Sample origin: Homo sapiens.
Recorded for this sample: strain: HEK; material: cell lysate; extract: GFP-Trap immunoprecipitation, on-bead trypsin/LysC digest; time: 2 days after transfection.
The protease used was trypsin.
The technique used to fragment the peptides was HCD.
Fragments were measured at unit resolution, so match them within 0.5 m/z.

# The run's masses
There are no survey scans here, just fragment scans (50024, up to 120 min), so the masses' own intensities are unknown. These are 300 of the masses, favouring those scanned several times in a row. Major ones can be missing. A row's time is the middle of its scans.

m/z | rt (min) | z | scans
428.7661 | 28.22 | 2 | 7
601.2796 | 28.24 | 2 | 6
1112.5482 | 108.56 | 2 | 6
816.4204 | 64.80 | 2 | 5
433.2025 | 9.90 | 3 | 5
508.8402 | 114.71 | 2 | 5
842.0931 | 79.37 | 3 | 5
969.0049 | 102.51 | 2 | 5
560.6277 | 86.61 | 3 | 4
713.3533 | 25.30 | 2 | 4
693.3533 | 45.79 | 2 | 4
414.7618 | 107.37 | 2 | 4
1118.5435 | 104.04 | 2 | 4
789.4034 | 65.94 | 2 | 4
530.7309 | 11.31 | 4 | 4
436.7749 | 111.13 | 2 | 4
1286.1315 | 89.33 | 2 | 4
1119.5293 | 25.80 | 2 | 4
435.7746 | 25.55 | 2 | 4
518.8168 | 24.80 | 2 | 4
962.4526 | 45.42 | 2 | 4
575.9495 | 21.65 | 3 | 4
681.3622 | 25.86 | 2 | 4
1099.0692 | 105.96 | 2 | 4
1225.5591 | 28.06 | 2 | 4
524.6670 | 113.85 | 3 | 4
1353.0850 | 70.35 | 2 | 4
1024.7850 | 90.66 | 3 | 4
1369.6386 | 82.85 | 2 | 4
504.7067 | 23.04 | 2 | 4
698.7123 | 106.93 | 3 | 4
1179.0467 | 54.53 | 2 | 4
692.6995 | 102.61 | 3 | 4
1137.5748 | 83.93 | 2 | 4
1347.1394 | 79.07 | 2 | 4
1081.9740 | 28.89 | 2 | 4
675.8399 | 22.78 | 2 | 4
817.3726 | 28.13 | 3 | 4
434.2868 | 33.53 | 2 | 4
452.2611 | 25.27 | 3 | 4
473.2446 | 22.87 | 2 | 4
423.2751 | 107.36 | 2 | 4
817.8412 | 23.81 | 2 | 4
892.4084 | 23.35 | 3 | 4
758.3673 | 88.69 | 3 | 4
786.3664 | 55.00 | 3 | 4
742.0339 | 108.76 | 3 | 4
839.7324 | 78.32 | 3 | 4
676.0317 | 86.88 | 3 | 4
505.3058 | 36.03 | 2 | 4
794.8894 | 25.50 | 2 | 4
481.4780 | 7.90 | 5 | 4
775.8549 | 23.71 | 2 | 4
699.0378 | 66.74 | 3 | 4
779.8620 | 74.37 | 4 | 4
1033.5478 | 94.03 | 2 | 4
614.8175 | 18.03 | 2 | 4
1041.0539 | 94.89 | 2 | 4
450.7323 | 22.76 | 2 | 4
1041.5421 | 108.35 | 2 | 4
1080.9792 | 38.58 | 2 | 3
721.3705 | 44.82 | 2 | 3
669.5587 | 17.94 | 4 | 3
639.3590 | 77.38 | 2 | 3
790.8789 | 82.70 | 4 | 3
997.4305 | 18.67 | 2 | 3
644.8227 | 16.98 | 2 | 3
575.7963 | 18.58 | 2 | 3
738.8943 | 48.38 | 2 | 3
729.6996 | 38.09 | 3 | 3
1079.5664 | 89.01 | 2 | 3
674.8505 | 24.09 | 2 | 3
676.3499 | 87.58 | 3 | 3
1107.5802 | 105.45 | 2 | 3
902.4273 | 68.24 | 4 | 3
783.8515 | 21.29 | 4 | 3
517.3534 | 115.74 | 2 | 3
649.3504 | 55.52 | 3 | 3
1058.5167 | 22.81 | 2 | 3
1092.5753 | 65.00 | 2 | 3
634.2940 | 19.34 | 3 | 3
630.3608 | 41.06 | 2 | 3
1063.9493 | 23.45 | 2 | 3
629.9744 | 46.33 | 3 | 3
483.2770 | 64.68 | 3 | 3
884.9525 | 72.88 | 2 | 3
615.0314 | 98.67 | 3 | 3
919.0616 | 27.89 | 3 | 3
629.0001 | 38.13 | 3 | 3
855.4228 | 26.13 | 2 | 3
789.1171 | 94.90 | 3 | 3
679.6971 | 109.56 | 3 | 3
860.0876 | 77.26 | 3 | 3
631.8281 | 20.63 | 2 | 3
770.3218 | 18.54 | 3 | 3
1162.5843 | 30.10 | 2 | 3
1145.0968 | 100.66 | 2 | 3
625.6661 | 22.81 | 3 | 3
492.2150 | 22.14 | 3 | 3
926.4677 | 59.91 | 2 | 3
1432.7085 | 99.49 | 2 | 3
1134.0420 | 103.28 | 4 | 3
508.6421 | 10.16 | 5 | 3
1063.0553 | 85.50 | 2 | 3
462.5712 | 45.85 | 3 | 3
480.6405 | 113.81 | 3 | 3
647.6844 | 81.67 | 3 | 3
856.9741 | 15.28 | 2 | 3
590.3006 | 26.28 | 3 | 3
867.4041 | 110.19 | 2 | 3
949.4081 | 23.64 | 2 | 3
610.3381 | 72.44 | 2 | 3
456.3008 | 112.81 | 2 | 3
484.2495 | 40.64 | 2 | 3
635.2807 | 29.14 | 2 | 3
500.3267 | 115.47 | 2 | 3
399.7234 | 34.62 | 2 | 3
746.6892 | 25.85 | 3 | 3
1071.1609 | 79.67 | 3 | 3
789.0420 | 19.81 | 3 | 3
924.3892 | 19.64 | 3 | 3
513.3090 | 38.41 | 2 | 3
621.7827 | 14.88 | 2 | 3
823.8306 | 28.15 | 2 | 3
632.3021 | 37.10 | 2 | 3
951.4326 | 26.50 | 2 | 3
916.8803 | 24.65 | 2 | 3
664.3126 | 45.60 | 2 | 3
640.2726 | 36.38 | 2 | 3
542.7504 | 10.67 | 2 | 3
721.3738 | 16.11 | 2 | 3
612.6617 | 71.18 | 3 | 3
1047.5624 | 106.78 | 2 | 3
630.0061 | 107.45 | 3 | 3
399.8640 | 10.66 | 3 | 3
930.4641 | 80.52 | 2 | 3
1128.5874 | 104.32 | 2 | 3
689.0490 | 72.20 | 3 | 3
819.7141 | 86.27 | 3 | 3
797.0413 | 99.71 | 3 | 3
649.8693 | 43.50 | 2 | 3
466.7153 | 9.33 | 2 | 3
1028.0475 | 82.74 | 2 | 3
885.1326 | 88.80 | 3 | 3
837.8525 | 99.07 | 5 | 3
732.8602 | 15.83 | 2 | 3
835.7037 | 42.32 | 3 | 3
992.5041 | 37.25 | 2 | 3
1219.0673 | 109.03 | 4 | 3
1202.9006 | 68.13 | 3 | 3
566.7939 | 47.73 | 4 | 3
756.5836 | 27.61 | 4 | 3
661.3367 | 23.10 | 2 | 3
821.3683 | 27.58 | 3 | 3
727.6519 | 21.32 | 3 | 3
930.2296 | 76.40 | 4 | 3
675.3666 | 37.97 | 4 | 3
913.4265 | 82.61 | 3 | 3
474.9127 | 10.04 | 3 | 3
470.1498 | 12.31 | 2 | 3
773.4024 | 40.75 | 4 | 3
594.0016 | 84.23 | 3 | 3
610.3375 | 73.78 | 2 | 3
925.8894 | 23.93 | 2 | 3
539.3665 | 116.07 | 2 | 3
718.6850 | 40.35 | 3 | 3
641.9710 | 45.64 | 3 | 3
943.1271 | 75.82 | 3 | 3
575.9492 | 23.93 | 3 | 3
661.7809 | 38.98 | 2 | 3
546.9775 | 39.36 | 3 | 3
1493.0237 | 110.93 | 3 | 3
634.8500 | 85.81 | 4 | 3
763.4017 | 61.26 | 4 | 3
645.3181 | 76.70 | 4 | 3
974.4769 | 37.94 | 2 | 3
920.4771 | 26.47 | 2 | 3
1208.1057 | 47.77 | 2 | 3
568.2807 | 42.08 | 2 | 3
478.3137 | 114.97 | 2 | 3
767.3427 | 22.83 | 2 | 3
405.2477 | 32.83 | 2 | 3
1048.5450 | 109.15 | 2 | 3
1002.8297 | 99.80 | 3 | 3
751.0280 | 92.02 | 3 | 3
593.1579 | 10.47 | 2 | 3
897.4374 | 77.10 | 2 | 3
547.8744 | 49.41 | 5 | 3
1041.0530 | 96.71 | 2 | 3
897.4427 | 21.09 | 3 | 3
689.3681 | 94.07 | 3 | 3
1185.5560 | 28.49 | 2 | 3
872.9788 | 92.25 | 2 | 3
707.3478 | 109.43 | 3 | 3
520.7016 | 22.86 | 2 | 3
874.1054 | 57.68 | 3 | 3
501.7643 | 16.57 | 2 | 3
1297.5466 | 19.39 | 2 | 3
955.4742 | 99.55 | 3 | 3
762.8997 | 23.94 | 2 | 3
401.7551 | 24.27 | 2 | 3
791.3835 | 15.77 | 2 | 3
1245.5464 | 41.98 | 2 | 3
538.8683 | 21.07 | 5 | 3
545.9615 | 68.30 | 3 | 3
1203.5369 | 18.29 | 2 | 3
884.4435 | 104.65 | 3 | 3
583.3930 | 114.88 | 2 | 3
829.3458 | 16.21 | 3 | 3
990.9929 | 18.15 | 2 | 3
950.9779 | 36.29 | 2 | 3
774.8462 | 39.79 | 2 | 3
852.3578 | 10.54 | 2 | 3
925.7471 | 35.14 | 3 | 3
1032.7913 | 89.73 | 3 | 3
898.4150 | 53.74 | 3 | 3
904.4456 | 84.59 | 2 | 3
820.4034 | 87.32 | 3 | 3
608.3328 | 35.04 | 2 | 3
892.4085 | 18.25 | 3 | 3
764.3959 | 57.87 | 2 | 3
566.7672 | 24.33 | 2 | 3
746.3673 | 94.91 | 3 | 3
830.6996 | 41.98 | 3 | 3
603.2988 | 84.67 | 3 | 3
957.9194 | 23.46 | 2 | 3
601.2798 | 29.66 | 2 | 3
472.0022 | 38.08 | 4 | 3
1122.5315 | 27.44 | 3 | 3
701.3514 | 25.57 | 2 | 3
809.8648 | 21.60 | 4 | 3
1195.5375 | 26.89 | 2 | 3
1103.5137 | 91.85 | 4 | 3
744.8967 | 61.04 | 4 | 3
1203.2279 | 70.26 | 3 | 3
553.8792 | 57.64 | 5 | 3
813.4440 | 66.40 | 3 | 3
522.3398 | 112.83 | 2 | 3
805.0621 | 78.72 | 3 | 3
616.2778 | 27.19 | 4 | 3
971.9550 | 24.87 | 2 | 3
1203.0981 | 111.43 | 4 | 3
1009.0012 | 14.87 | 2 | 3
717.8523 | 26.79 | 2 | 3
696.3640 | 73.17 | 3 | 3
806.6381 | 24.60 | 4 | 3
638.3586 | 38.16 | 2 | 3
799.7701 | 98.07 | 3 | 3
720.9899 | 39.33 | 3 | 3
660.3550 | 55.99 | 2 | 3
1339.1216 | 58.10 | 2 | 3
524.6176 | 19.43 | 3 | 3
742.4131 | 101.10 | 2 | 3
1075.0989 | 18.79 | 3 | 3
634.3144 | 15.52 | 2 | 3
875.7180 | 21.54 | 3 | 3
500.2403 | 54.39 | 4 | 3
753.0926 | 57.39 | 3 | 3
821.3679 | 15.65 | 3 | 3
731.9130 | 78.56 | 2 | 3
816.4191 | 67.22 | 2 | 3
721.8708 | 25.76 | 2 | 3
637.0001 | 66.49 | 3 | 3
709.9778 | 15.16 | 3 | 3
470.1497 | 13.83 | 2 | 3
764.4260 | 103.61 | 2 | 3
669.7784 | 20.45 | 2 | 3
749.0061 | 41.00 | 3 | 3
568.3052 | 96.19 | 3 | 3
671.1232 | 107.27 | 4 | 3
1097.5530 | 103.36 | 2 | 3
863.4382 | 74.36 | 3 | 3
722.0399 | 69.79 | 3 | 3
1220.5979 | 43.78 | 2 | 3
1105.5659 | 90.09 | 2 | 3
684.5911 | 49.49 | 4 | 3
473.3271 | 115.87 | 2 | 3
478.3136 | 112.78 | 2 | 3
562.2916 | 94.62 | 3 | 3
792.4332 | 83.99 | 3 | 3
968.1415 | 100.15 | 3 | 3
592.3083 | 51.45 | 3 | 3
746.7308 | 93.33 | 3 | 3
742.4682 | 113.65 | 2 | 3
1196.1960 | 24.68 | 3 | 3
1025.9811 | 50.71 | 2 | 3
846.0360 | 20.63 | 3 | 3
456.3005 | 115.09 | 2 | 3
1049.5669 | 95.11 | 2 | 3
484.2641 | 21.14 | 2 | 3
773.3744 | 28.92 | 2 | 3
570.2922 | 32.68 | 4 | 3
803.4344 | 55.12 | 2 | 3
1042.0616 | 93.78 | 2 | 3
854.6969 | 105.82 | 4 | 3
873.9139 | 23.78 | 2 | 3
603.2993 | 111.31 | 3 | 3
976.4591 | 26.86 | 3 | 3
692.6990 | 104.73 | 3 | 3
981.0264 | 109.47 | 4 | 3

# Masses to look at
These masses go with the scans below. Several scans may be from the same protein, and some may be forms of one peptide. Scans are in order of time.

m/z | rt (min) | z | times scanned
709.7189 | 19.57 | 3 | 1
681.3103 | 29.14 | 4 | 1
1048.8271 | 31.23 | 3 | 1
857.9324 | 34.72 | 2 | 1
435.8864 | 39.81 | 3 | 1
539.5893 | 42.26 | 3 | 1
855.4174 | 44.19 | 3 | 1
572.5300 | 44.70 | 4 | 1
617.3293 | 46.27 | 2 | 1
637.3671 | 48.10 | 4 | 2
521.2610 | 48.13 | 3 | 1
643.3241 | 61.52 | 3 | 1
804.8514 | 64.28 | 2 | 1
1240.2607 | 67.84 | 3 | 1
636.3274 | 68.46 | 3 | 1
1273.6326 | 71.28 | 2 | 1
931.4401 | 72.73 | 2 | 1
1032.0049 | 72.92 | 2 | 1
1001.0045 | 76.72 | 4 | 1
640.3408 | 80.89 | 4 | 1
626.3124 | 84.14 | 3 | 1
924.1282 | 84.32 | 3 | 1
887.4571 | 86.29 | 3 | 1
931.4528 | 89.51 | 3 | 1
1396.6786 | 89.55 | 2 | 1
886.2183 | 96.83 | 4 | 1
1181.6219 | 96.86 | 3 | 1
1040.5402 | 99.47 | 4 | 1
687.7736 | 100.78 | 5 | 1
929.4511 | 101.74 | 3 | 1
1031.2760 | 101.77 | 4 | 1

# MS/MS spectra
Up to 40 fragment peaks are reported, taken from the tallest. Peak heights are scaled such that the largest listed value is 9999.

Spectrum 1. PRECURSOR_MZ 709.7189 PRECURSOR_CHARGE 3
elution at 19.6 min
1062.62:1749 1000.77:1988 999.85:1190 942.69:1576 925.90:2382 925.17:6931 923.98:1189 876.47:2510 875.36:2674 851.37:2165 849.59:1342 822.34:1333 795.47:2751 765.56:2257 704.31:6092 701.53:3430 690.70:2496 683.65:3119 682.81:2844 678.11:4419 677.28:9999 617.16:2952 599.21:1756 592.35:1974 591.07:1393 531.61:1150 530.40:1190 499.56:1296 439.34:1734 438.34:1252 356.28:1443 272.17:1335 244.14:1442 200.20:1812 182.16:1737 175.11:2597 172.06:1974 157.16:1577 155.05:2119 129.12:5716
Sequence: KDLEILHQQNIHQLQNR (confidence 99%)
Identified fragments: [(795.47, "y6"), (175.11, "y1"), (599.21, "b5"), (157.16, "y1-18"), (942.69, "y15^2"), (244.14, "b2"), (591.07, "y14^3"), (849.59, "b7"), (272.17, "y2-17"), (530.40, "y4"), (999.85, "y16^2")]

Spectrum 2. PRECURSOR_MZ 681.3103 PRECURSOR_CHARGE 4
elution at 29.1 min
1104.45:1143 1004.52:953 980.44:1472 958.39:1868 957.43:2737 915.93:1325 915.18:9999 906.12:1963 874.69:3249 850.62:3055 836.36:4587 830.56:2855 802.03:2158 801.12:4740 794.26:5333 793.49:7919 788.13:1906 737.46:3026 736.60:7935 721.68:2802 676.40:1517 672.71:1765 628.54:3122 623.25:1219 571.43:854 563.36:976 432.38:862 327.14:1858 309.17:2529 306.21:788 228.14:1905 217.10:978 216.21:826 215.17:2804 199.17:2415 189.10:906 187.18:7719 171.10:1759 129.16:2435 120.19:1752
Sequence: EKLCYVALDSEQEM[+15.9949]AMAASSSSVEK (confidence 40%) or EKLCYVALDSEQEMAM[+15.9949]AASSSSVEK (confidence 35%) or other (confidence 25%)
The site of the modification is ambiguous.
Identified fragments (first sequence): [(736.60, "y14^2"), (801.12, "y15^2"), (129.16, "y1-18"), (672.71, "y13^2"), (1104.45, "b10-18")]

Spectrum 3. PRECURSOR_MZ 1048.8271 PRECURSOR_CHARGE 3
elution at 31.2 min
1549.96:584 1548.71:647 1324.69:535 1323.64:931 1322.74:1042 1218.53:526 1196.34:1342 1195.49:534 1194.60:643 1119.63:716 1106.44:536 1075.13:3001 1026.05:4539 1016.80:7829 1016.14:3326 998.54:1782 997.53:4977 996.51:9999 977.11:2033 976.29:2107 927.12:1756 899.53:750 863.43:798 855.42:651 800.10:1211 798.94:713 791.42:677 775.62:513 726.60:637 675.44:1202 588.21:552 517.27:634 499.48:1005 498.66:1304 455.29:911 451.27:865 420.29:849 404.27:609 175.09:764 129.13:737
Sequence: no peptide assigned

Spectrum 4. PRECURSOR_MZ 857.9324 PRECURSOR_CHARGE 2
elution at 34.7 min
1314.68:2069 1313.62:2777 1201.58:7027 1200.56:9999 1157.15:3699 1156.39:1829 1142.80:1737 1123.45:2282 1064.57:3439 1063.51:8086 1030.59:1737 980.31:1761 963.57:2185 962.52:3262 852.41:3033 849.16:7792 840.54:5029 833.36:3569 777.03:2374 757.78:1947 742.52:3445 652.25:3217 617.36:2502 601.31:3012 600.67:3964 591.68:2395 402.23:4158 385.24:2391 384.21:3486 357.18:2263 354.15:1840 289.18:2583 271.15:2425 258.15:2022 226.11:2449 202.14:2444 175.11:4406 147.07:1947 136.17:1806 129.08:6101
Sequence: SNSLIHTECLSQVQR (confidence 90%)
Identified fragments: [(1200.56, "y10"), (1063.51, "y9"), (849.16, "prec-18^2"), (1201.58, "y10 iso1"), (175.11, "y1"), (402.23, "y3 or b4"), (600.67, "y10^2"), (833.36, "y7"), (384.21, "b4-18 or y3-18"), (1064.57, "y9 iso1"), (962.52, "y8"), (652.25, "b6"), (1313.62, "y11 or b12"), (289.18, "b3"), (617.36, "y5"), (202.14, "b2"), (271.15, "b3-18"), (963.57, "y8 iso1"), (757.78, "y13^2")]

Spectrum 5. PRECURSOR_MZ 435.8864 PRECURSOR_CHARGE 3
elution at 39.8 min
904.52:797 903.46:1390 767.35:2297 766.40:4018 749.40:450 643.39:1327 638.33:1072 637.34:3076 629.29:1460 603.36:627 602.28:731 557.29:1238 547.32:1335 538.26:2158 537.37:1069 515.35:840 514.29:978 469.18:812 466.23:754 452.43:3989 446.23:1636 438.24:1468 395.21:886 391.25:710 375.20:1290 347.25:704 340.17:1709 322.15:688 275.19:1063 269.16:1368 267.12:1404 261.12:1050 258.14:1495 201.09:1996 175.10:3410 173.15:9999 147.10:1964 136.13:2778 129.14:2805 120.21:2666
Sequence: TVAMHEVFLCR (confidence 90%)
Identified fragments: [(173.15, "a2"), (766.40, "y6"), (452.43, "y7^2"), (175.10, "y1"), (637.34, "y5"), (120.21, "immonium F"), (767.35, "y6 iso1"), (538.26, "y4"), (201.09, "b2"), (903.46, "y7"), (557.29, "b10-18^2"), (638.33, "y5 iso1"), (261.12, "y2-17"), (904.52, "y7 iso1"), (391.25, "y3"), (749.40, "y6-17")]

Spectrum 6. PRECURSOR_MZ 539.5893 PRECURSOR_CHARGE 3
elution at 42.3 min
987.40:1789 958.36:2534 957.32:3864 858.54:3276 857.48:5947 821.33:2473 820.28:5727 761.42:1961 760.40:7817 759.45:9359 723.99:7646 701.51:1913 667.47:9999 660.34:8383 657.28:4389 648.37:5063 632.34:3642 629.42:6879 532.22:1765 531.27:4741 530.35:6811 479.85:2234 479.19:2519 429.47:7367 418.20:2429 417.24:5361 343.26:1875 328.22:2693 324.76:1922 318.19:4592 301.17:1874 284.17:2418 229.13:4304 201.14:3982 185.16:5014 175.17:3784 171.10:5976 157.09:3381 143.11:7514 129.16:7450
Sequence: VALAGTFHYYSCER (confidence 90%)
Identified fragments: [(667.47, "y11^2"), (759.45, "y13^2"), (660.34, "b7"), (723.99, "y12^2"), (143.11, "a2"), (171.10, "b2"), (820.28, "y6"), (657.28, "y5"), (957.32, "y7"), (175.17, "y1"), (157.09, "y1-18"), (958.36, "y7 iso1"), (479.19, "y7^2"), (821.33, "y6 iso1"), (284.17, "b3")]

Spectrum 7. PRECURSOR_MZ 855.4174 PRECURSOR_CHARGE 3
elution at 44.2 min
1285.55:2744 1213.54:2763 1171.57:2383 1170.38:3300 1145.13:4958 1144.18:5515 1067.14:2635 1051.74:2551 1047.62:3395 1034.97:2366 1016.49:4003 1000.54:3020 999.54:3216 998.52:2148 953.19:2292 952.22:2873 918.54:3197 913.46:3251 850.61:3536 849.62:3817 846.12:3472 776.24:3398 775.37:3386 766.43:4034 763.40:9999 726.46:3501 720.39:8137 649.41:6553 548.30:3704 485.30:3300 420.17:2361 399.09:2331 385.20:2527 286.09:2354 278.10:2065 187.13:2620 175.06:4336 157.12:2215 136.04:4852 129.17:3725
Sequence: GVNTVFHCASPPPSSNNKELFYR (confidence 90%)
Identified fragments: [(136.04, "immonium Y"), (175.06, "y1"), (1016.49, "b10"), (849.62, "prec-18^3"), (129.17, "a2"), (548.30, "b11-18^2"), (726.46, "y12^2"), (1047.62, "y18^2"), (775.37, "y13^2"), (485.30, "y3"), (1170.38, "y9"), (1171.57, "y9 iso1"), (157.12, "b2"), (998.52, "b10-18")]

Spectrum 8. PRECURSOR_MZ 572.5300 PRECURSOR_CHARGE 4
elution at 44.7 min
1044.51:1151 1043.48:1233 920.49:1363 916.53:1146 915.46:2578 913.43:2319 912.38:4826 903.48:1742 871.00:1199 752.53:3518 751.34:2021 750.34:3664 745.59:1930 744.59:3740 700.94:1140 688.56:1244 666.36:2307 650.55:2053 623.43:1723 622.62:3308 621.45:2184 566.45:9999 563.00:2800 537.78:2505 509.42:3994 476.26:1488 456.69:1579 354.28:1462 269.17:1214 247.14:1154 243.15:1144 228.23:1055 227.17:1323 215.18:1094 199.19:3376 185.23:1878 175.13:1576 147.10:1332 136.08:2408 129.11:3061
Sequence: TAIHTAAMDMLGGPGIESQCRK (confidence 90%)
Identified fragments: [(566.45, "y11^2"), (912.38, "b9"), (509.42, "y9^2"), (750.34, "y6"), (622.62, "y18^3 or y12^2"), (129.11, "y1-18"), (537.78, "y10^2"), (913.43, "b9 iso1"), (666.36, "b7"), (621.45, "y5"), (751.34, "y6 iso1"), (903.48, "y8-17"), (456.69, "b9^2"), (920.49, "y8"), (147.10, "y1"), (688.56, "y13^2"), (1043.48, "b10")]

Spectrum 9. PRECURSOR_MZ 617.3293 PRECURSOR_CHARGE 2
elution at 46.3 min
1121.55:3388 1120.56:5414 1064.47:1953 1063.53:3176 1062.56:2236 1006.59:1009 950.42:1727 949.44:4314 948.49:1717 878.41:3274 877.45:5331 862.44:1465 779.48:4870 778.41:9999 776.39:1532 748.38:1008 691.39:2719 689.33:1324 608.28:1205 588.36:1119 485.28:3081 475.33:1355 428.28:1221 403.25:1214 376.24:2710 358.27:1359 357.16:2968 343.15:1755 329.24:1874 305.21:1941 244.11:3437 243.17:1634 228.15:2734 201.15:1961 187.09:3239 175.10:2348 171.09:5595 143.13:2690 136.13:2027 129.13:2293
Sequence: LGGEVSCLVAGTK (confidence 90%)
Identified fragments: [(778.41, "y8"), (171.09, "b2"), (1120.56, "y12"), (877.45, "y9"), (779.48, "y8 iso1"), (1121.55, "y12 iso1"), (878.41, "y9 iso1"), (1063.53, "y11"), (357.16, "b4"), (228.15, "b3"), (691.39, "y7"), (376.24, "y4"), (143.13, "a2"), (129.13, "y1-18"), (1064.47, "y11 iso1"), (305.21, "y3"), (329.24, "a4"), (475.33, "y5"), (428.28, "a5"), (608.28, "prec-18^2"), (588.36, "y6"), (1006.59, "y10")]

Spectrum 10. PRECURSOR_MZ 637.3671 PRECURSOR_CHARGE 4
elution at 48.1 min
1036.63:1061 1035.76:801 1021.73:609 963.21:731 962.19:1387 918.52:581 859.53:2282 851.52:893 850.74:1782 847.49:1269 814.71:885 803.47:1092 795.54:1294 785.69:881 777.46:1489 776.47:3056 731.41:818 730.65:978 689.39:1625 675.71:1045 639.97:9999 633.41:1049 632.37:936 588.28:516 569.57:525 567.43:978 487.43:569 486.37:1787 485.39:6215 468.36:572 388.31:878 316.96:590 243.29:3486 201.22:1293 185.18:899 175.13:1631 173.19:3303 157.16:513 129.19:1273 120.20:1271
Sequence: KKDLFLDLIADVMFGVPSVIVAR (confidence 90%)
Identified fragments: [(485.39, "b4"), (243.29, "b4^2"), (173.19, "y3^2"), (486.37, "b4 iso1"), (175.13, "y1"), (129.19, "b2^2"), (120.20, "immonium F"), (632.37, "b5"), (316.96, "b5^2"), (468.36, "b4-17"), (588.28, "y11^2"), (157.16, "y1-18")]

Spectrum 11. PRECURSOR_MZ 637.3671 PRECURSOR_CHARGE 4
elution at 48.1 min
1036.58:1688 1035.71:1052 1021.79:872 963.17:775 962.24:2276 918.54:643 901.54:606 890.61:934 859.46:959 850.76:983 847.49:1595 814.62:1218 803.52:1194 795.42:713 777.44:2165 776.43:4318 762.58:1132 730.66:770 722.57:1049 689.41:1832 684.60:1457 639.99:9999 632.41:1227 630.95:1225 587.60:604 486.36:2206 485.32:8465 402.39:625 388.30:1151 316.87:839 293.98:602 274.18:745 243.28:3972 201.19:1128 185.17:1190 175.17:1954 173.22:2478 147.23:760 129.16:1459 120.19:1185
Same precursor as scan 10 and at about the same time. Shared peaks include scan 10's b2^2, b4, b4^2, b5, b5^2, y1 and y3^2.
Sequence: KKDLFLDLIADVMFGVPSVIVAR (confidence 90%)
Identified fragments: [(485.32, "b4"), (243.28, "b4^2"), (173.22, "y3^2"), (486.36, "b4 iso1"), (175.17, "y1"), (129.16, "b2^2"), (632.41, "b5"), (120.19, "immonium F"), (316.87, "b5^2"), (901.54, "y17^2")]

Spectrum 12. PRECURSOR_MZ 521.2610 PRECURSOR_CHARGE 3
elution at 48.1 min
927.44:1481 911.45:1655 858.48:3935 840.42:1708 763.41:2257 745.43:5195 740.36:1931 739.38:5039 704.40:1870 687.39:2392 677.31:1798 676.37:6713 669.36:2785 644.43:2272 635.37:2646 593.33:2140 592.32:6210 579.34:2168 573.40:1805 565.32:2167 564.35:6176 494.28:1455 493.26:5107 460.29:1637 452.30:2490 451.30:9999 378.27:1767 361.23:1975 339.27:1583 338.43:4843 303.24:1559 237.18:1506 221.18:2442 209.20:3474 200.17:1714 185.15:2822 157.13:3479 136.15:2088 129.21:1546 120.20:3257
Sequence: HAELIASTFVDQCK (confidence 90%)
Identified fragments: [(451.30, "b4"), (592.32, "y5"), (564.35, "b5"), (493.26, "y4"), (739.38, "y6"), (209.20, "b2"), (120.20, "immonium F"), (635.37, "b6"), (452.30, "b4 iso1"), (565.32, "b5 iso1"), (593.33, "y5 iso1"), (361.23, "y3-17"), (740.36, "y6 iso1"), (378.27, "y3"), (840.42, "y7"), (129.21, "y1-18"), (927.44, "y8"), (494.28, "y4 iso1")]

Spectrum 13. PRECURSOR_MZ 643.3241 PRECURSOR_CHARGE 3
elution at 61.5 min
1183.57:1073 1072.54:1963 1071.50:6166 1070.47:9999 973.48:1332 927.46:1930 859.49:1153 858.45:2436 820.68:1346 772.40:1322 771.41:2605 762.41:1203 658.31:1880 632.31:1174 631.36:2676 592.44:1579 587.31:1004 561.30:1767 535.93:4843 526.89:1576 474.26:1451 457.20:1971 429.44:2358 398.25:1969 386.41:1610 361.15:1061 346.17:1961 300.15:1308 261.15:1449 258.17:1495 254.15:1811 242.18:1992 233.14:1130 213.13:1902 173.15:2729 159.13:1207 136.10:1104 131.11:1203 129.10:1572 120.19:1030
Sequence: ASIQECILPDSPLYHNK (confidence 90%)
Identified fragments: [(1070.47, "b10 or y9"), (535.93, "y9^2 or b10^2"), (771.41, "y6"), (858.45, "y7 or b8"), (398.25, "y3"), (254.15, "b3-18"), (561.30, "y4"), (386.41, "y6^2"), (592.44, "y10^2"), (526.89, "b10-18^2 or y9-18^2"), (129.10, "y1-18"), (261.15, "y2"), (973.48, "y8"), (772.40, "y6 iso1"), (159.13, "b2"), (131.11, "a2 or y2^2"), (136.10, "immonium Y"), (1183.57, "y10")]

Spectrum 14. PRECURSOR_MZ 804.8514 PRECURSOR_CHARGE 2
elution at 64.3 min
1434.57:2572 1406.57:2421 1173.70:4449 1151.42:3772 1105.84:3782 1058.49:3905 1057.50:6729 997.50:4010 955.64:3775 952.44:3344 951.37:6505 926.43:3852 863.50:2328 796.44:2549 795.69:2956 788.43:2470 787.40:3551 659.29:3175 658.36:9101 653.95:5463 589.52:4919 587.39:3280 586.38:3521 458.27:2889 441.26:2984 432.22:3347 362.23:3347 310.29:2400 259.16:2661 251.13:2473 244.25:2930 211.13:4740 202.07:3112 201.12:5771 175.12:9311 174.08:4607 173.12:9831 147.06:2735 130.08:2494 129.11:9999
Sequence: [+42.0106]-MEEYAREPCPWR (confidence 90%)
Identified fragments: [(175.12, "y1"), (658.36, "y5"), (951.37, "b7"), (653.95, "y10^2"), (589.52, "y9^2"), (1151.42, "b9"), (787.40, "y6"), (432.22, "b3"), (952.44, "b7 iso1"), (659.29, "y5 iso1"), (441.26, "y3-17"), (795.69, "prec-18^2"), (458.27, "y3"), (1434.57, "b11"), (1406.57, "a11")]

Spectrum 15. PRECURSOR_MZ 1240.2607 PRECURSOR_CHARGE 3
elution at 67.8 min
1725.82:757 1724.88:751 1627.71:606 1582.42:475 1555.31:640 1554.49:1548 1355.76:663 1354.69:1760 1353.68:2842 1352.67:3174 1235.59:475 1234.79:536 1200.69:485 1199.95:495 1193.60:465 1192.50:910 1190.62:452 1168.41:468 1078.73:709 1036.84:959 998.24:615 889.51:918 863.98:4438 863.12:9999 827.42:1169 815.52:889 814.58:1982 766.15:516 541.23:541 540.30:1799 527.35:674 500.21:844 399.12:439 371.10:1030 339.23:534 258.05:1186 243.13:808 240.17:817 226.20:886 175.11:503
Sequence: FCIDSENRIGNSGVEEIKGHPFFEGVDWEHIR isolated at M+2 (confidence 85%) or other (confidence 15%)
Identified fragments: [(863.12, "y14^2"), (371.10, "y5^2"), (240.17, "b4^2"), (1724.88, "y30-18^2"), (1078.73, "b9"), (1234.79, "y21^2"), (175.11, "y1"), (1582.42, "b28^2"), (1190.62, "y31^3")]

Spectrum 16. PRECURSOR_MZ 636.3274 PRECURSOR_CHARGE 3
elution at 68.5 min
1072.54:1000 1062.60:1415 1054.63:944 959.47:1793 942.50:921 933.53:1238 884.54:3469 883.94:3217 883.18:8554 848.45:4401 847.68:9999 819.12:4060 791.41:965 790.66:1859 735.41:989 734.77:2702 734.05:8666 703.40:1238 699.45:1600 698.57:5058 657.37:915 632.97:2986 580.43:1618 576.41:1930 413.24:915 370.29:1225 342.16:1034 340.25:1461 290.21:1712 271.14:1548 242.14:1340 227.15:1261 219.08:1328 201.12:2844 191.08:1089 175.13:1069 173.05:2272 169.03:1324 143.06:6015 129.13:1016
Sequence: AAAGGLAMLTSMRPTLCSR (confidence 90%)
Identified fragments: [(847.68, "y16^2"), (734.05, "y13^2"), (883.18, "y17^2"), (143.06, "b2"), (698.57, "y12^2"), (819.12, "y15^2"), (632.97, "y11^2"), (576.41, "y10^2"), (790.66, "y14^2"), (290.21, "y5^2"), (271.14, "b4"), (175.13, "y1"), (413.24, "a6")]

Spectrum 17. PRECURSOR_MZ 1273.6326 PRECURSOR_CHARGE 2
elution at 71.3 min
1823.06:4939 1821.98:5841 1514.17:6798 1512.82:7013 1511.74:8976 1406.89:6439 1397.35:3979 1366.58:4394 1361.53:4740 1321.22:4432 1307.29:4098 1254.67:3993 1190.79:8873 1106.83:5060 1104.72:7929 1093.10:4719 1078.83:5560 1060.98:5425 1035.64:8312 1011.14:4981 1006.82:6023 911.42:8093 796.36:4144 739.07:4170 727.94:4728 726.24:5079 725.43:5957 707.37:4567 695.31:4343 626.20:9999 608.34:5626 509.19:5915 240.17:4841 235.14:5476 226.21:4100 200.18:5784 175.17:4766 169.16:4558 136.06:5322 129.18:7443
Sequence: GPSVGEVVPNVGPPEGAVTCETPTPR (confidence 60%) or other (confidence 40%)
Identified fragments: [(626.20, "b7"), (1511.74, "y15"), (1035.64, "b11"), (911.42, "y18^2"), (1512.82, "y15 iso1"), (725.43, "b8"), (509.19, "b6-18"), (1821.98, "y18"), (608.34, "b7-18"), (1823.06, "y18 iso1"), (175.17, "y1"), (727.94, "y14^2"), (707.37, "b8-18")]

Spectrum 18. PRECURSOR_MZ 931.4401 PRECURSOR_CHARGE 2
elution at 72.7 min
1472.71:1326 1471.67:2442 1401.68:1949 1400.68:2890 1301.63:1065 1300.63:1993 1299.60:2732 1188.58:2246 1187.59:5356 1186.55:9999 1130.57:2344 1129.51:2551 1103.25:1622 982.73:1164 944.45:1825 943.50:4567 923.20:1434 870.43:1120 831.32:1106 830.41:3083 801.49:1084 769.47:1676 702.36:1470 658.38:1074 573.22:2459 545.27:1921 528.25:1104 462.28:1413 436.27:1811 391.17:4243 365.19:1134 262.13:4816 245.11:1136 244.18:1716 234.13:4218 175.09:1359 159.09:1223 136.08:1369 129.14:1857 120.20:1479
Sequence: NFEATLGWLQEHACSR (confidence 90%)
Identified fragments: [(1186.55, "y10"), (1187.59, "y10 iso1"), (262.13, "y2 or b2"), (943.50, "y8"), (391.17, "b3"), (234.13, "a2"), (830.41, "y7"), (1400.68, "y12"), (1299.60, "y11"), (1129.51, "y9"), (573.22, "y5"), (1471.67, "y13"), (1300.63, "y11 iso1"), (1401.68, "y12 iso1"), (545.27, "b5-18"), (944.45, "y8 iso1"), (436.27, "y4"), (244.18, "y2-18 or b2-18"), (120.20, "immonium F"), (702.36, "y6"), (923.20, "prec-17^2"), (462.28, "b4"), (175.09, "y1"), (1472.71, "y13 iso1"), (159.09, "immonium W"), (365.19, "y3"), (831.32, "y7 iso1"), (658.38, "b6-18")]

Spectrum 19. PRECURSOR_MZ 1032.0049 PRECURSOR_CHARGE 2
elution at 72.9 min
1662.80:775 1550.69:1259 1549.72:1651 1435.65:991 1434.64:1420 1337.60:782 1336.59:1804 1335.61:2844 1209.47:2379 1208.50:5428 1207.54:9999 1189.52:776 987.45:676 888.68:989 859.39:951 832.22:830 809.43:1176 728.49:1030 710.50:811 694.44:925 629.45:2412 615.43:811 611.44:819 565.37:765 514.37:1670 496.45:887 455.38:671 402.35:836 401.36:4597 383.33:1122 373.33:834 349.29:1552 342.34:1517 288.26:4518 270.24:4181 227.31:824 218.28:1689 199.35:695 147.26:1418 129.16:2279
Sequence: SSILLDVKPWDDETDMAK (confidence 99%)
Identified fragments: [(1207.54, "y10"), (1208.50, "y10 iso1"), (401.36, "b4"), (288.26, "b3"), (270.24, "b3-18"), (1335.61, "y11"), (629.45, "b6"), (129.16, "y1-18"), (1336.59, "y11 iso1"), (218.28, "y2"), (514.37, "b5"), (1549.72, "y13"), (349.29, "y3"), (1434.64, "y12"), (147.26, "y1 or a2"), (1550.69, "y13 iso1"), (809.43, "y7"), (383.33, "b4-18"), (728.49, "b7"), (1435.65, "y12 iso1"), (888.68, "y15^2"), (694.44, "y6"), (496.45, "b5-18"), (402.35, "b4 iso1"), (373.33, "a4"), (832.22, "y14^2"), (611.44, "b6-18"), (710.50, "b7-18"), (1189.52, "y10-18"), (1662.80, "y14"), (565.37, "y5")]

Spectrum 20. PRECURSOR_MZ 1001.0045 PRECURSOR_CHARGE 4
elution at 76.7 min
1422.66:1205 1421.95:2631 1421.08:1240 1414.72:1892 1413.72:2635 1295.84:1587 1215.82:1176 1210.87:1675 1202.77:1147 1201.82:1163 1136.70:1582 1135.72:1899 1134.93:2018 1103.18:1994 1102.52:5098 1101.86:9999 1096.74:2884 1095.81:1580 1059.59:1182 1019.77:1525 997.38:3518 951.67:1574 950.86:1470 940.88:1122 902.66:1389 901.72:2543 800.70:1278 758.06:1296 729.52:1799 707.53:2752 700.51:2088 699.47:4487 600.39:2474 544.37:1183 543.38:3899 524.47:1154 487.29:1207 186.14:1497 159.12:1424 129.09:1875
Sequence: VSGKDLVPNHLSYYLYNHVAMWPEQSDKWPTAVR (confidence 90%)
Identified fragments: [(1101.86, "y27^3"), (699.47, "b7"), (543.38, "y5"), (707.53, "y12^2"), (1413.72, "y12"), (901.72, "y15^2"), (600.39, "b6"), (700.51, "b7 iso1"), (1134.93, "y28^3"), (1414.72, "y12 iso1"), (729.52, "y6"), (1210.87, "y30^3"), (1019.77, "y17^2"), (159.12, "immonium W"), (758.06, "b20^3"), (800.70, "y13^2"), (1421.08, "y23^2"), (487.29, "b5"), (544.37, "y5 iso1"), (1059.59, "y9"), (1201.82, "b21^2"), (524.47, "b10^2")]

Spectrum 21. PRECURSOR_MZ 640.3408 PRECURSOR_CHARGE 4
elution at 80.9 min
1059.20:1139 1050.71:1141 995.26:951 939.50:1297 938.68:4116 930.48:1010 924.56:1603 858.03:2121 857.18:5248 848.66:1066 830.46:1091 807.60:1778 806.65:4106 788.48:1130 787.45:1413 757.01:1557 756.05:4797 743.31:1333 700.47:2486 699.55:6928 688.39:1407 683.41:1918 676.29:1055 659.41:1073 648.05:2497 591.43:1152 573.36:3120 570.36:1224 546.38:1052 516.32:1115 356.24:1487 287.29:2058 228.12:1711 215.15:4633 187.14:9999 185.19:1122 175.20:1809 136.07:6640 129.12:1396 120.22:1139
Sequence: TLVQQLYTTLCIEQHQLNKER (confidence 90%)
Identified fragments: [(187.14, "a2"), (699.55, "y11^2"), (136.07, "immonium Y"), (857.18, "y14^2"), (756.05, "y12^2"), (215.15, "b2"), (938.68, "y15^2"), (806.65, "y13^2"), (648.05, "y10^2"), (683.41, "b6"), (175.20, "y1"), (924.56, "y7"), (787.45, "y6"), (570.36, "b5"), (591.43, "y9^2"), (1059.20, "y17^2"), (659.41, "y5"), (546.38, "y4"), (930.48, "b8-17"), (995.26, "y16^2")]

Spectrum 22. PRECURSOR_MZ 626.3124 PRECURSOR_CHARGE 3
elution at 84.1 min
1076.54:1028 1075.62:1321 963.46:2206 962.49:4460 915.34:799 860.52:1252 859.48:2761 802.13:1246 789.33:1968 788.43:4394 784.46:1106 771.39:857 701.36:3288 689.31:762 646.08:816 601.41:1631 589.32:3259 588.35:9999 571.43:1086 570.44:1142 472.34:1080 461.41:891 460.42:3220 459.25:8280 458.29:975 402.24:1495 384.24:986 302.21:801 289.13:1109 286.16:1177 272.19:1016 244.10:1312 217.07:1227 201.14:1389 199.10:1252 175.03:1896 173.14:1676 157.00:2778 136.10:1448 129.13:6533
Sequence: GVESQGMLLCASIEGINR (confidence 90%)
Identified fragments: [(588.35, "y5"), (459.25, "y4"), (129.13, "a2"), (962.49, "y9"), (788.43, "y7"), (701.36, "y6"), (589.32, "y5 iso1"), (460.42, "y4 iso1"), (157.00, "b2"), (859.48, "y8"), (963.46, "y9 iso1"), (789.33, "y7 iso1"), (175.03, "y1"), (402.24, "y3"), (1075.62, "y10"), (860.52, "y8 iso1"), (286.16, "b3"), (289.13, "y2"), (784.46, "b8-18"), (1076.54, "y10 iso1"), (272.19, "y2-17"), (384.24, "y3-18"), (458.29, "b9^2"), (771.39, "y7-17"), (915.34, "b9"), (689.31, "b7")]

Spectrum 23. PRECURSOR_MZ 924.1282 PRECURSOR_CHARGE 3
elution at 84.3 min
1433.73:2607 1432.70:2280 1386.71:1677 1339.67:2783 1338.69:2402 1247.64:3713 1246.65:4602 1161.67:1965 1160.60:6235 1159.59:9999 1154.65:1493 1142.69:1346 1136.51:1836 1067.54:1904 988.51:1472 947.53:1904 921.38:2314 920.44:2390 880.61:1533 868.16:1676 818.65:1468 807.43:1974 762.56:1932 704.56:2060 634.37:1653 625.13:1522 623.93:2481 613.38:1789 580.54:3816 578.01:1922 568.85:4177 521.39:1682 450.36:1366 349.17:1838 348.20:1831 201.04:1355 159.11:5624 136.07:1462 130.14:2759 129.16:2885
Sequence: LQGHQDQIFSLAWSPDGQQLATVCK (confidence 90%)
Identified fragments: [(1159.59, "y11"), (1160.60, "y11 iso1"), (159.11, "immonium W"), (1246.65, "y12"), (568.85, "b10-18^2"), (580.54, "y11^2"), (1247.64, "y12 iso1"), (129.16, "y1-18"), (623.93, "y12^2"), (1338.69, "b12"), (920.44, "b8"), (1432.70, "y13"), (807.43, "b7"), (762.56, "y7"), (578.01, "b10^2"), (947.53, "y9"), (1067.54, "b9"), (349.17, "y3"), (1136.51, "b10-18"), (521.39, "y5"), (634.37, "y6"), (1154.65, "b10"), (450.36, "y4")]

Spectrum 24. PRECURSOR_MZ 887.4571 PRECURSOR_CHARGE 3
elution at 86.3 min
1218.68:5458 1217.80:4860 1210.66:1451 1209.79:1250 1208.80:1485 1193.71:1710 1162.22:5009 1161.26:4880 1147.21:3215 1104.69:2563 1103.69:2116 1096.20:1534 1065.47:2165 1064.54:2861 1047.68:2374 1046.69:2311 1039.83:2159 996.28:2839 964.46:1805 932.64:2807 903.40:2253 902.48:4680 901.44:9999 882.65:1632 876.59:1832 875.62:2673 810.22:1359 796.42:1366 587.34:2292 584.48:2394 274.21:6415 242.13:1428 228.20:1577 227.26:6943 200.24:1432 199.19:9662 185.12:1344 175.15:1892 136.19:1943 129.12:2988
Sequence: LLLDNTQIMNALQKYPNCPTDVR (confidence 90%)
Identified fragments: [(901.44, "y8"), (199.19, "a2"), (227.26, "b2"), (274.21, "y2"), (1161.26, "y20^2"), (1217.80, "y21^2"), (902.48, "y8 iso1"), (1064.54, "y9"), (996.28, "y17^2"), (875.62, "y15^2"), (1046.69, "y18^2"), (587.34, "y5"), (1065.47, "y9 iso1"), (1103.69, "y19^2"), (136.19, "immonium Y"), (175.15, "y1"), (1208.80, "y21-18^2"), (1210.66, "b11-17"), (810.22, "y14^2")]

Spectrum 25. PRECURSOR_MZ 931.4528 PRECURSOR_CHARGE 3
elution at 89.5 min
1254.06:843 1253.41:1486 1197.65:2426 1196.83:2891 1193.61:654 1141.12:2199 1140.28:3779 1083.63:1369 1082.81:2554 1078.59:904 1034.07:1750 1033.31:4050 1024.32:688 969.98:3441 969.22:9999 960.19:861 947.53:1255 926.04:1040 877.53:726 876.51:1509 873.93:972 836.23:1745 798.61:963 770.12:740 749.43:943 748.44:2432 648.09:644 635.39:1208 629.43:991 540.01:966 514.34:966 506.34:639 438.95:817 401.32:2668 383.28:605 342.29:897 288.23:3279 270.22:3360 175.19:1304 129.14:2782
Relative to scan 19, this peptide measures about 729.34 Da heavier. The peaks in common include that scan's b3, b4, b5 and b6. Shifted by that mass, divided by the ion's charge: that scan's y2 to 947.53 (y8 here), y3 to 1078.59 (y9 here), y14^2 to 1196.83 (y20^2 here), y15^2 to 1253.41 (y21^2 here).
Sequence: SSILLDVKPWDDETDMAKLEECVR (confidence 90%)
Identified fragments: [(969.22, "y16^2"), (1033.31, "y17^2"), (1140.28, "y19^2"), (270.22, "b3-18"), (288.23, "b3"), (1196.83, "y20^2"), (401.32, "b4"), (1082.81, "y18^2"), (748.44, "y6"), (876.51, "y7"), (1253.41, "y21^2"), (175.19, "y1 or b2"), (947.53, "y8"), (635.39, "y5"), (629.43, "b6"), (514.34, "b5"), (540.01, "y9^2"), (749.43, "y6 iso1"), (1078.59, "y9"), (960.19, "y16-18^2"), (438.95, "y7^2"), (770.12, "y13^2"), (877.53, "y7 iso1"), (1024.32, "y17-18^2"), (1193.61, "y10"), (648.09, "y11^2"), (506.34, "y4"), (383.28, "b4-18")]

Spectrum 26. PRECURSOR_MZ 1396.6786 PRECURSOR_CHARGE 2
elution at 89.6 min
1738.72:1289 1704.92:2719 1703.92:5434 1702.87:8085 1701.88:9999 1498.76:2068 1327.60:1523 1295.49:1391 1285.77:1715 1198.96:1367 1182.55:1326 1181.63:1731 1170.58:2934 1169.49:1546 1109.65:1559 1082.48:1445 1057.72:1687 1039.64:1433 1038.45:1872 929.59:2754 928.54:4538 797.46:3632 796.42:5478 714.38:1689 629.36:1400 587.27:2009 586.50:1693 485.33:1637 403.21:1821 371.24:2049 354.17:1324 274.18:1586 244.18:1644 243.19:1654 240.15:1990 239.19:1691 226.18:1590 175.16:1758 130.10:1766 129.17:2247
Sequence: SSILLDVKPWDDETDMAKLEECVR (confidence 60%) or other (confidence 40%)
Identified fragments: [(1498.76, "b13"), (175.16, "y1 or b2"), (274.18, "y2"), (1082.48, "y18^2"), (629.36, "b6")]

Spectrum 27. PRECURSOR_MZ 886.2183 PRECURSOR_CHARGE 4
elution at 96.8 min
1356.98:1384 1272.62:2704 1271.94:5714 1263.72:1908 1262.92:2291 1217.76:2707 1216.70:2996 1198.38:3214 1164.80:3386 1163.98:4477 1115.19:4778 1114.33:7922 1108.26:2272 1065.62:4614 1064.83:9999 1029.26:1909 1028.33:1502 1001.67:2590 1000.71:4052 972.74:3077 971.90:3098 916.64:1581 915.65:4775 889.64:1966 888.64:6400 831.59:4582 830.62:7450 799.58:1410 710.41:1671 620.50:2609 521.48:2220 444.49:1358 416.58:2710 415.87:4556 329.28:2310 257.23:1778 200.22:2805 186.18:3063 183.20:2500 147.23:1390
Sequence: ANAEYMSPSGKVPFIHVGNQVVSELGPIVQFVK (confidence 90%)
Identified fragments: [(1064.83, "b20^2"), (1114.33, "b21^2"), (830.62, "y7"), (1271.94, "b24^2"), (831.59, "y7 iso1"), (415.87, "y7^2"), (1163.98, "b22^2"), (1000.71, "y9"), (1198.38, "b23-18^2"), (186.18, "b2"), (1216.70, "y11"), (1217.76, "y11 iso1"), (620.50, "y5"), (1001.67, "y9 iso1"), (1262.92, "b24-18^2"), (521.48, "y4"), (257.23, "b3"), (710.41, "b20^3"), (147.23, "y1"), (1356.98, "b26^2"), (444.49, "y8^2")]

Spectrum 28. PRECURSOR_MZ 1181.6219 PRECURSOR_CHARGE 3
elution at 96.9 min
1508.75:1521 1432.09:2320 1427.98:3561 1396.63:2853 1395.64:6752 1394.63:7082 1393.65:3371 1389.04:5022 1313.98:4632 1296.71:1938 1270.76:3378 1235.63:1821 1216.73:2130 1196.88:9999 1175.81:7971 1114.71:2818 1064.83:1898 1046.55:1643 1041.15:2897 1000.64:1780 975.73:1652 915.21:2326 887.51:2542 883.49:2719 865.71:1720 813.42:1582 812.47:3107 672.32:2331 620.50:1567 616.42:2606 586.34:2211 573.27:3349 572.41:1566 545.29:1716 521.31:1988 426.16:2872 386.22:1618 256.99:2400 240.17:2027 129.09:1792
Sequence: ANAEYMSPSGKVPFIHVGN(deam)QVVSELGPIVQFVK (confidence 45%) or ANAEYMSPSGKVPFIHVGNQ(deam)VVSELGPIVQFVK (confidence 30%) or ANAEYMSPSGKVPFIHVGNQVVSELGPIVQFVK isolated at M+1 (confidence 10%) or other (confidence 15%)
Identified fragments (first sequence): [(1175.81, "prec-18^3"), (1389.04, "y26^2"), (812.47, "y7-18"), (1114.71, "b21^2"), (887.51, "y8"), (256.99, "b3"), (915.21, "b17^2"), (1432.09, "y27^2"), (1216.73, "y11"), (240.17, "b3-17"), (521.31, "y4"), (1296.71, "y24^2"), (1064.83, "b20^2"), (1235.63, "b12"), (129.09, "y1-18 or b3^2"), (1000.64, "y9"), (865.71, "b16^2"), (386.22, "b4"), (813.42, "y7-18 iso1"), (620.50, "y5")]

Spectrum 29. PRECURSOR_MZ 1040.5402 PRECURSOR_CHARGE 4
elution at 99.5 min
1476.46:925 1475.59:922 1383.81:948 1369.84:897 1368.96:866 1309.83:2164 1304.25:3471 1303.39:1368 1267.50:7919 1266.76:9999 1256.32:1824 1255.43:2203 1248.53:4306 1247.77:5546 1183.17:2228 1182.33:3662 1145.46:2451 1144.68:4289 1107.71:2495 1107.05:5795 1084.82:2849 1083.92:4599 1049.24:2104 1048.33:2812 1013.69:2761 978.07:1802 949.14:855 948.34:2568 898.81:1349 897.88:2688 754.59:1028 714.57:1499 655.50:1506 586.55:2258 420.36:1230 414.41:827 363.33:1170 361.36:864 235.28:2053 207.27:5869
Sequence: SFQGPVLIGSSHGGVNIEDVAAE(me)SPEAIIKEPIDIEEGIK (confidence 15%) or SFQGPVLIGSSHGGVNIEDVAAESPEAIIK(me)EPIDIEEGIK (confidence 10%) or SFQGPVLIGSSHGGVNIEDVAAESPE(me)AIIKEPIDIEEGIK (confidence 5%) or other (confidence 70%)
The site of the modification is ambiguous.
Identified fragments (first sequence): [(1266.76, "y37^3"), (1267.50, "b13"), (207.27, "a2"), (1107.05, "y32^3"), (1247.77, "y36^3"), (1083.92, "y20^2"), (1144.68, "y33^3"), (1182.33, "y34^3"), (1048.33, "y19^2"), (1013.69, "y9"), (897.88, "y16^2"), (948.34, "b19^2"), (1255.43, "y23^2"), (235.28, "b2"), (420.36, "b4"), (363.33, "b3"), (1383.81, "y12"), (1475.59, "y28^2"), (1368.96, "y25^2")]

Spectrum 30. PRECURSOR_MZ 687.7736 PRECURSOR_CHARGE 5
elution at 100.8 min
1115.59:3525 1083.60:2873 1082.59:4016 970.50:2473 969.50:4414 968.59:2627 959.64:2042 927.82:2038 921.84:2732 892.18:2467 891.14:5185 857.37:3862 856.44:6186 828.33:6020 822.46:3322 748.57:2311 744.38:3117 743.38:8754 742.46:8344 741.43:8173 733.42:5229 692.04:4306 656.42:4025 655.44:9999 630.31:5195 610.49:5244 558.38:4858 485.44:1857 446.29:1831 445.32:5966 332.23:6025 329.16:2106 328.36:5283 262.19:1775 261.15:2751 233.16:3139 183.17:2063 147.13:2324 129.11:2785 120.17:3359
Sequence: RGDWDILILHYLGLDHIGHISGPNSPLIGQK (confidence 98%)
Identified fragments: [(655.44, "y6"), (743.38, "b6"), (742.46, "y7"), (856.44, "b7 or y8"), (332.23, "y3"), (828.33, "y16^2 or b22^3"), (445.32, "y4"), (328.36, "y6^2"), (610.49, "b10^2"), (630.31, "b5"), (891.14, "b15^2"), (558.38, "y5"), (969.50, "b8"), (692.04, "b11^2"), (656.42, "y6 iso1"), (1082.59, "b9"), (744.38, "b6 iso1"), (1083.60, "b9 iso1"), (129.11, "a1 or y1-18"), (147.13, "y1"), (748.57, "b12^2"), (959.64, "b16^2"), (927.82, "b25^3"), (485.44, "b8^2"), (446.29, "y4 iso1")]

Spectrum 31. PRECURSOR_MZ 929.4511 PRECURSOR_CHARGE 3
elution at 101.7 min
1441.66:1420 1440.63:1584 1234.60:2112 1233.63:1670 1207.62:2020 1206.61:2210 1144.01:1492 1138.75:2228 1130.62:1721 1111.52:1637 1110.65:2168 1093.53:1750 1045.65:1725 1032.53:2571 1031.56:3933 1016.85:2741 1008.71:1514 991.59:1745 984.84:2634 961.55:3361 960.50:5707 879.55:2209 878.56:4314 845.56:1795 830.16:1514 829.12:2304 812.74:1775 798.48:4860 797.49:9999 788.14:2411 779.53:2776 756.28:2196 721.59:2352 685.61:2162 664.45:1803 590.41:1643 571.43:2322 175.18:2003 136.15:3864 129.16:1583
Sequence: ATWNDRFSDIYALCVAYPEPLGER (confidence 90%)
Identified fragments: [(797.49, "y7"), (960.50, "y8"), (798.48, "y7 iso1"), (878.56, "b15^2"), (1031.56, "y9"), (136.15, "immonium Y"), (961.55, "y8 iso1"), (779.53, "y7-18"), (1032.53, "y9 iso1"), (571.43, "y5"), (829.12, "b14^2"), (1206.61, "b10"), (685.61, "b11^2"), (1207.62, "b10 iso1"), (175.18, "y1"), (1093.53, "b9"), (1130.62, "y10"), (1233.63, "y11"), (1440.63, "b12"), (1441.66, "b12 iso1")]

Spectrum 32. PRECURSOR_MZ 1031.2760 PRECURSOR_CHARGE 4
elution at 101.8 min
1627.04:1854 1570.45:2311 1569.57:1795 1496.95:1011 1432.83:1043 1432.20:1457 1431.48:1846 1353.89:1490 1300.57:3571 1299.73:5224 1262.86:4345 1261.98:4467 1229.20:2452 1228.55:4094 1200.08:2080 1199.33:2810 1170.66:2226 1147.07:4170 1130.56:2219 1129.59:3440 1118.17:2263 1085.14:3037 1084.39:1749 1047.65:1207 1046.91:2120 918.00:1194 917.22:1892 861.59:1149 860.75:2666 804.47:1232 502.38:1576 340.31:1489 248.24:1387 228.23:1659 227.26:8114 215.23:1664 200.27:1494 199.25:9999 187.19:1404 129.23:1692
Sequence: LILTSSASVIFEGVDIKNGTEDLPYAMKPIDYYTETK (confidence 90%)
Identified fragments: [(199.25, "a2"), (227.26, "b2"), (1299.73, "y35^3"), (1261.98, "y34^3 or b12"), (1129.59, "y9"), (1199.33, "y32^3"), (860.75, "y14^2"), (1118.17, "y19^2"), (1130.56, "y9 iso1"), (1046.91, "y27^3"), (917.22, "y15^2"), (1431.48, "y25^2"), (1569.57, "y27^2"), (1084.39, "y28^3"), (129.23, "y1-18"), (340.31, "b3"), (248.24, "y2"), (804.47, "y6")]

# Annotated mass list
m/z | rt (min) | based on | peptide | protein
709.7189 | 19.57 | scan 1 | KDLEILHQQNIHQLQNR | SASS6
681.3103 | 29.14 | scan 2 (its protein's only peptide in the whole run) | EKLCYVALDSEQEM[+15.9949]AMAASSSSVEK (only a guess) | POTEKP, if the peptide is right (rests on one peptide)
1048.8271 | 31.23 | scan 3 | unlabelled | -
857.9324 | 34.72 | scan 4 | SNSLIHTECLSQVQR | ORC4
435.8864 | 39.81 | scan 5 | TVAMHEVFLCR | SNX6
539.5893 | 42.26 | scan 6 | VALAGTFHYYSCER | NSDHL
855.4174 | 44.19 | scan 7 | GVNTVFHCASPPPSSNNKELFYR | NSDHL
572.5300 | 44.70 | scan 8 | TAIHTAAMDMLGGPGIESQCRK | HSDL2
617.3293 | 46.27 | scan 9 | LGGEVSCLVAGTK | ETFA
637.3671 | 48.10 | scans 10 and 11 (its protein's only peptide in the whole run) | KKDLFLDLIADVMFGVPSVIVAR | CES1 (rests on one peptide)
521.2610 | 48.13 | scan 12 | HAELIASTFVDQCK | ATXN10
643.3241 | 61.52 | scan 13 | ASIQECILPDSPLYHNK | SMPD4
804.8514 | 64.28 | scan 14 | [+42.0106]-MEEYAREPCPWR | TIMM17B (or a close relative)
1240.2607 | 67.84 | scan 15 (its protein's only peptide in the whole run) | FCIDSENRIGNSGVEEIKGHPFFEGVDWEHIR isolated at M+2 | STK38L (rests on one peptide)
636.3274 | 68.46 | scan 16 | AAAGGLAMLTSMRPTLCSR | UNC45A
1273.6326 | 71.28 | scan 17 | GPSVGEVVPNVGPPEGAVTCETPTPR (uncertain) | RPAP1, if the peptide is right
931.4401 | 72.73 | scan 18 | NFEATLGWLQEHACSR | LARS1
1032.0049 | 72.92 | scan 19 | SSILLDVKPWDDETDMAK | EEF1B2
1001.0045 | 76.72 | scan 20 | VSGKDLVPNHLSYYLYNHVAMWPEQSDKWPTAVR | LARS1
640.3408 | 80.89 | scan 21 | TLVQQLYTTLCIEQHQLNKER | MCU
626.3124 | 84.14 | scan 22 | GVESQGMLLCASIEGINR | YARS1
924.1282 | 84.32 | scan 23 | LQGHQDQIFSLAWSPDGQQLATVCK | CORO7
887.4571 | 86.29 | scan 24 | LLLDNTQIMNALQKYPNCPTDVR | ORC4
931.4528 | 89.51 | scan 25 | SSILLDVKPWDDETDMAKLEECVR | EEF1B2
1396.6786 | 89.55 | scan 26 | SSILLDVKPWDDETDMAKLEECVR (uncertain) | EEF1B2, if the peptide is right
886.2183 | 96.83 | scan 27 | ANAEYMSPSGKVPFIHVGNQVVSELGPIVQFVK | MTX2
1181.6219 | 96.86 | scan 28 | ANAEYMSPSGKVPFIHVGN(deam)QVVSELGPIVQFVK (modification uncertain) | MTX2
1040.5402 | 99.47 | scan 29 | SFQGPVLIGSSHGGVNIEDVAAE(me)SPEAIIKEPIDIEEGIK (only a guess) | SUCLA2, if the peptide is right
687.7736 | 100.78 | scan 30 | RGDWDILILHYLGLDHIGHISGPNSPLIGQK | PIGG
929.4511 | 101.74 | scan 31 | ATWNDRFSDIYALCVAYPEPLGER | CUL2
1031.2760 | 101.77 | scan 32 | LILTSSASVIFEGVDIKNGTEDLPYAMKPIDYYTETK | NSDHL

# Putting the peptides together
- Scans 4 and 24: 2 peptides of Origin recognition complex subunit 4 (ORC4, O43929). These scans cover residues 8-22 and 404-426 of its 436 residues.
- Scans 6, 7 and 32: 3 peptides of Sterol-4-alpha-carboxylate 3-dehydrogenase, decarboxylating (NSDHL, Q15738). These scans cover residues 97-119, 140-176 and 329-342 of its 373 residues.
- Scans 18 and 20: 2 peptides of Leucine--tRNA ligase, cytoplasmic (LARS1, Q9P2J5). These scans cover residues 560-575 and 672-705 of its 1176 residues.
- Scans 19 and 25: 2 peptides of Elongation factor 1-beta (EEF1B2, P24534). These scans cover residues 140-163 of its 225 residues. Scan 26 may belong here too.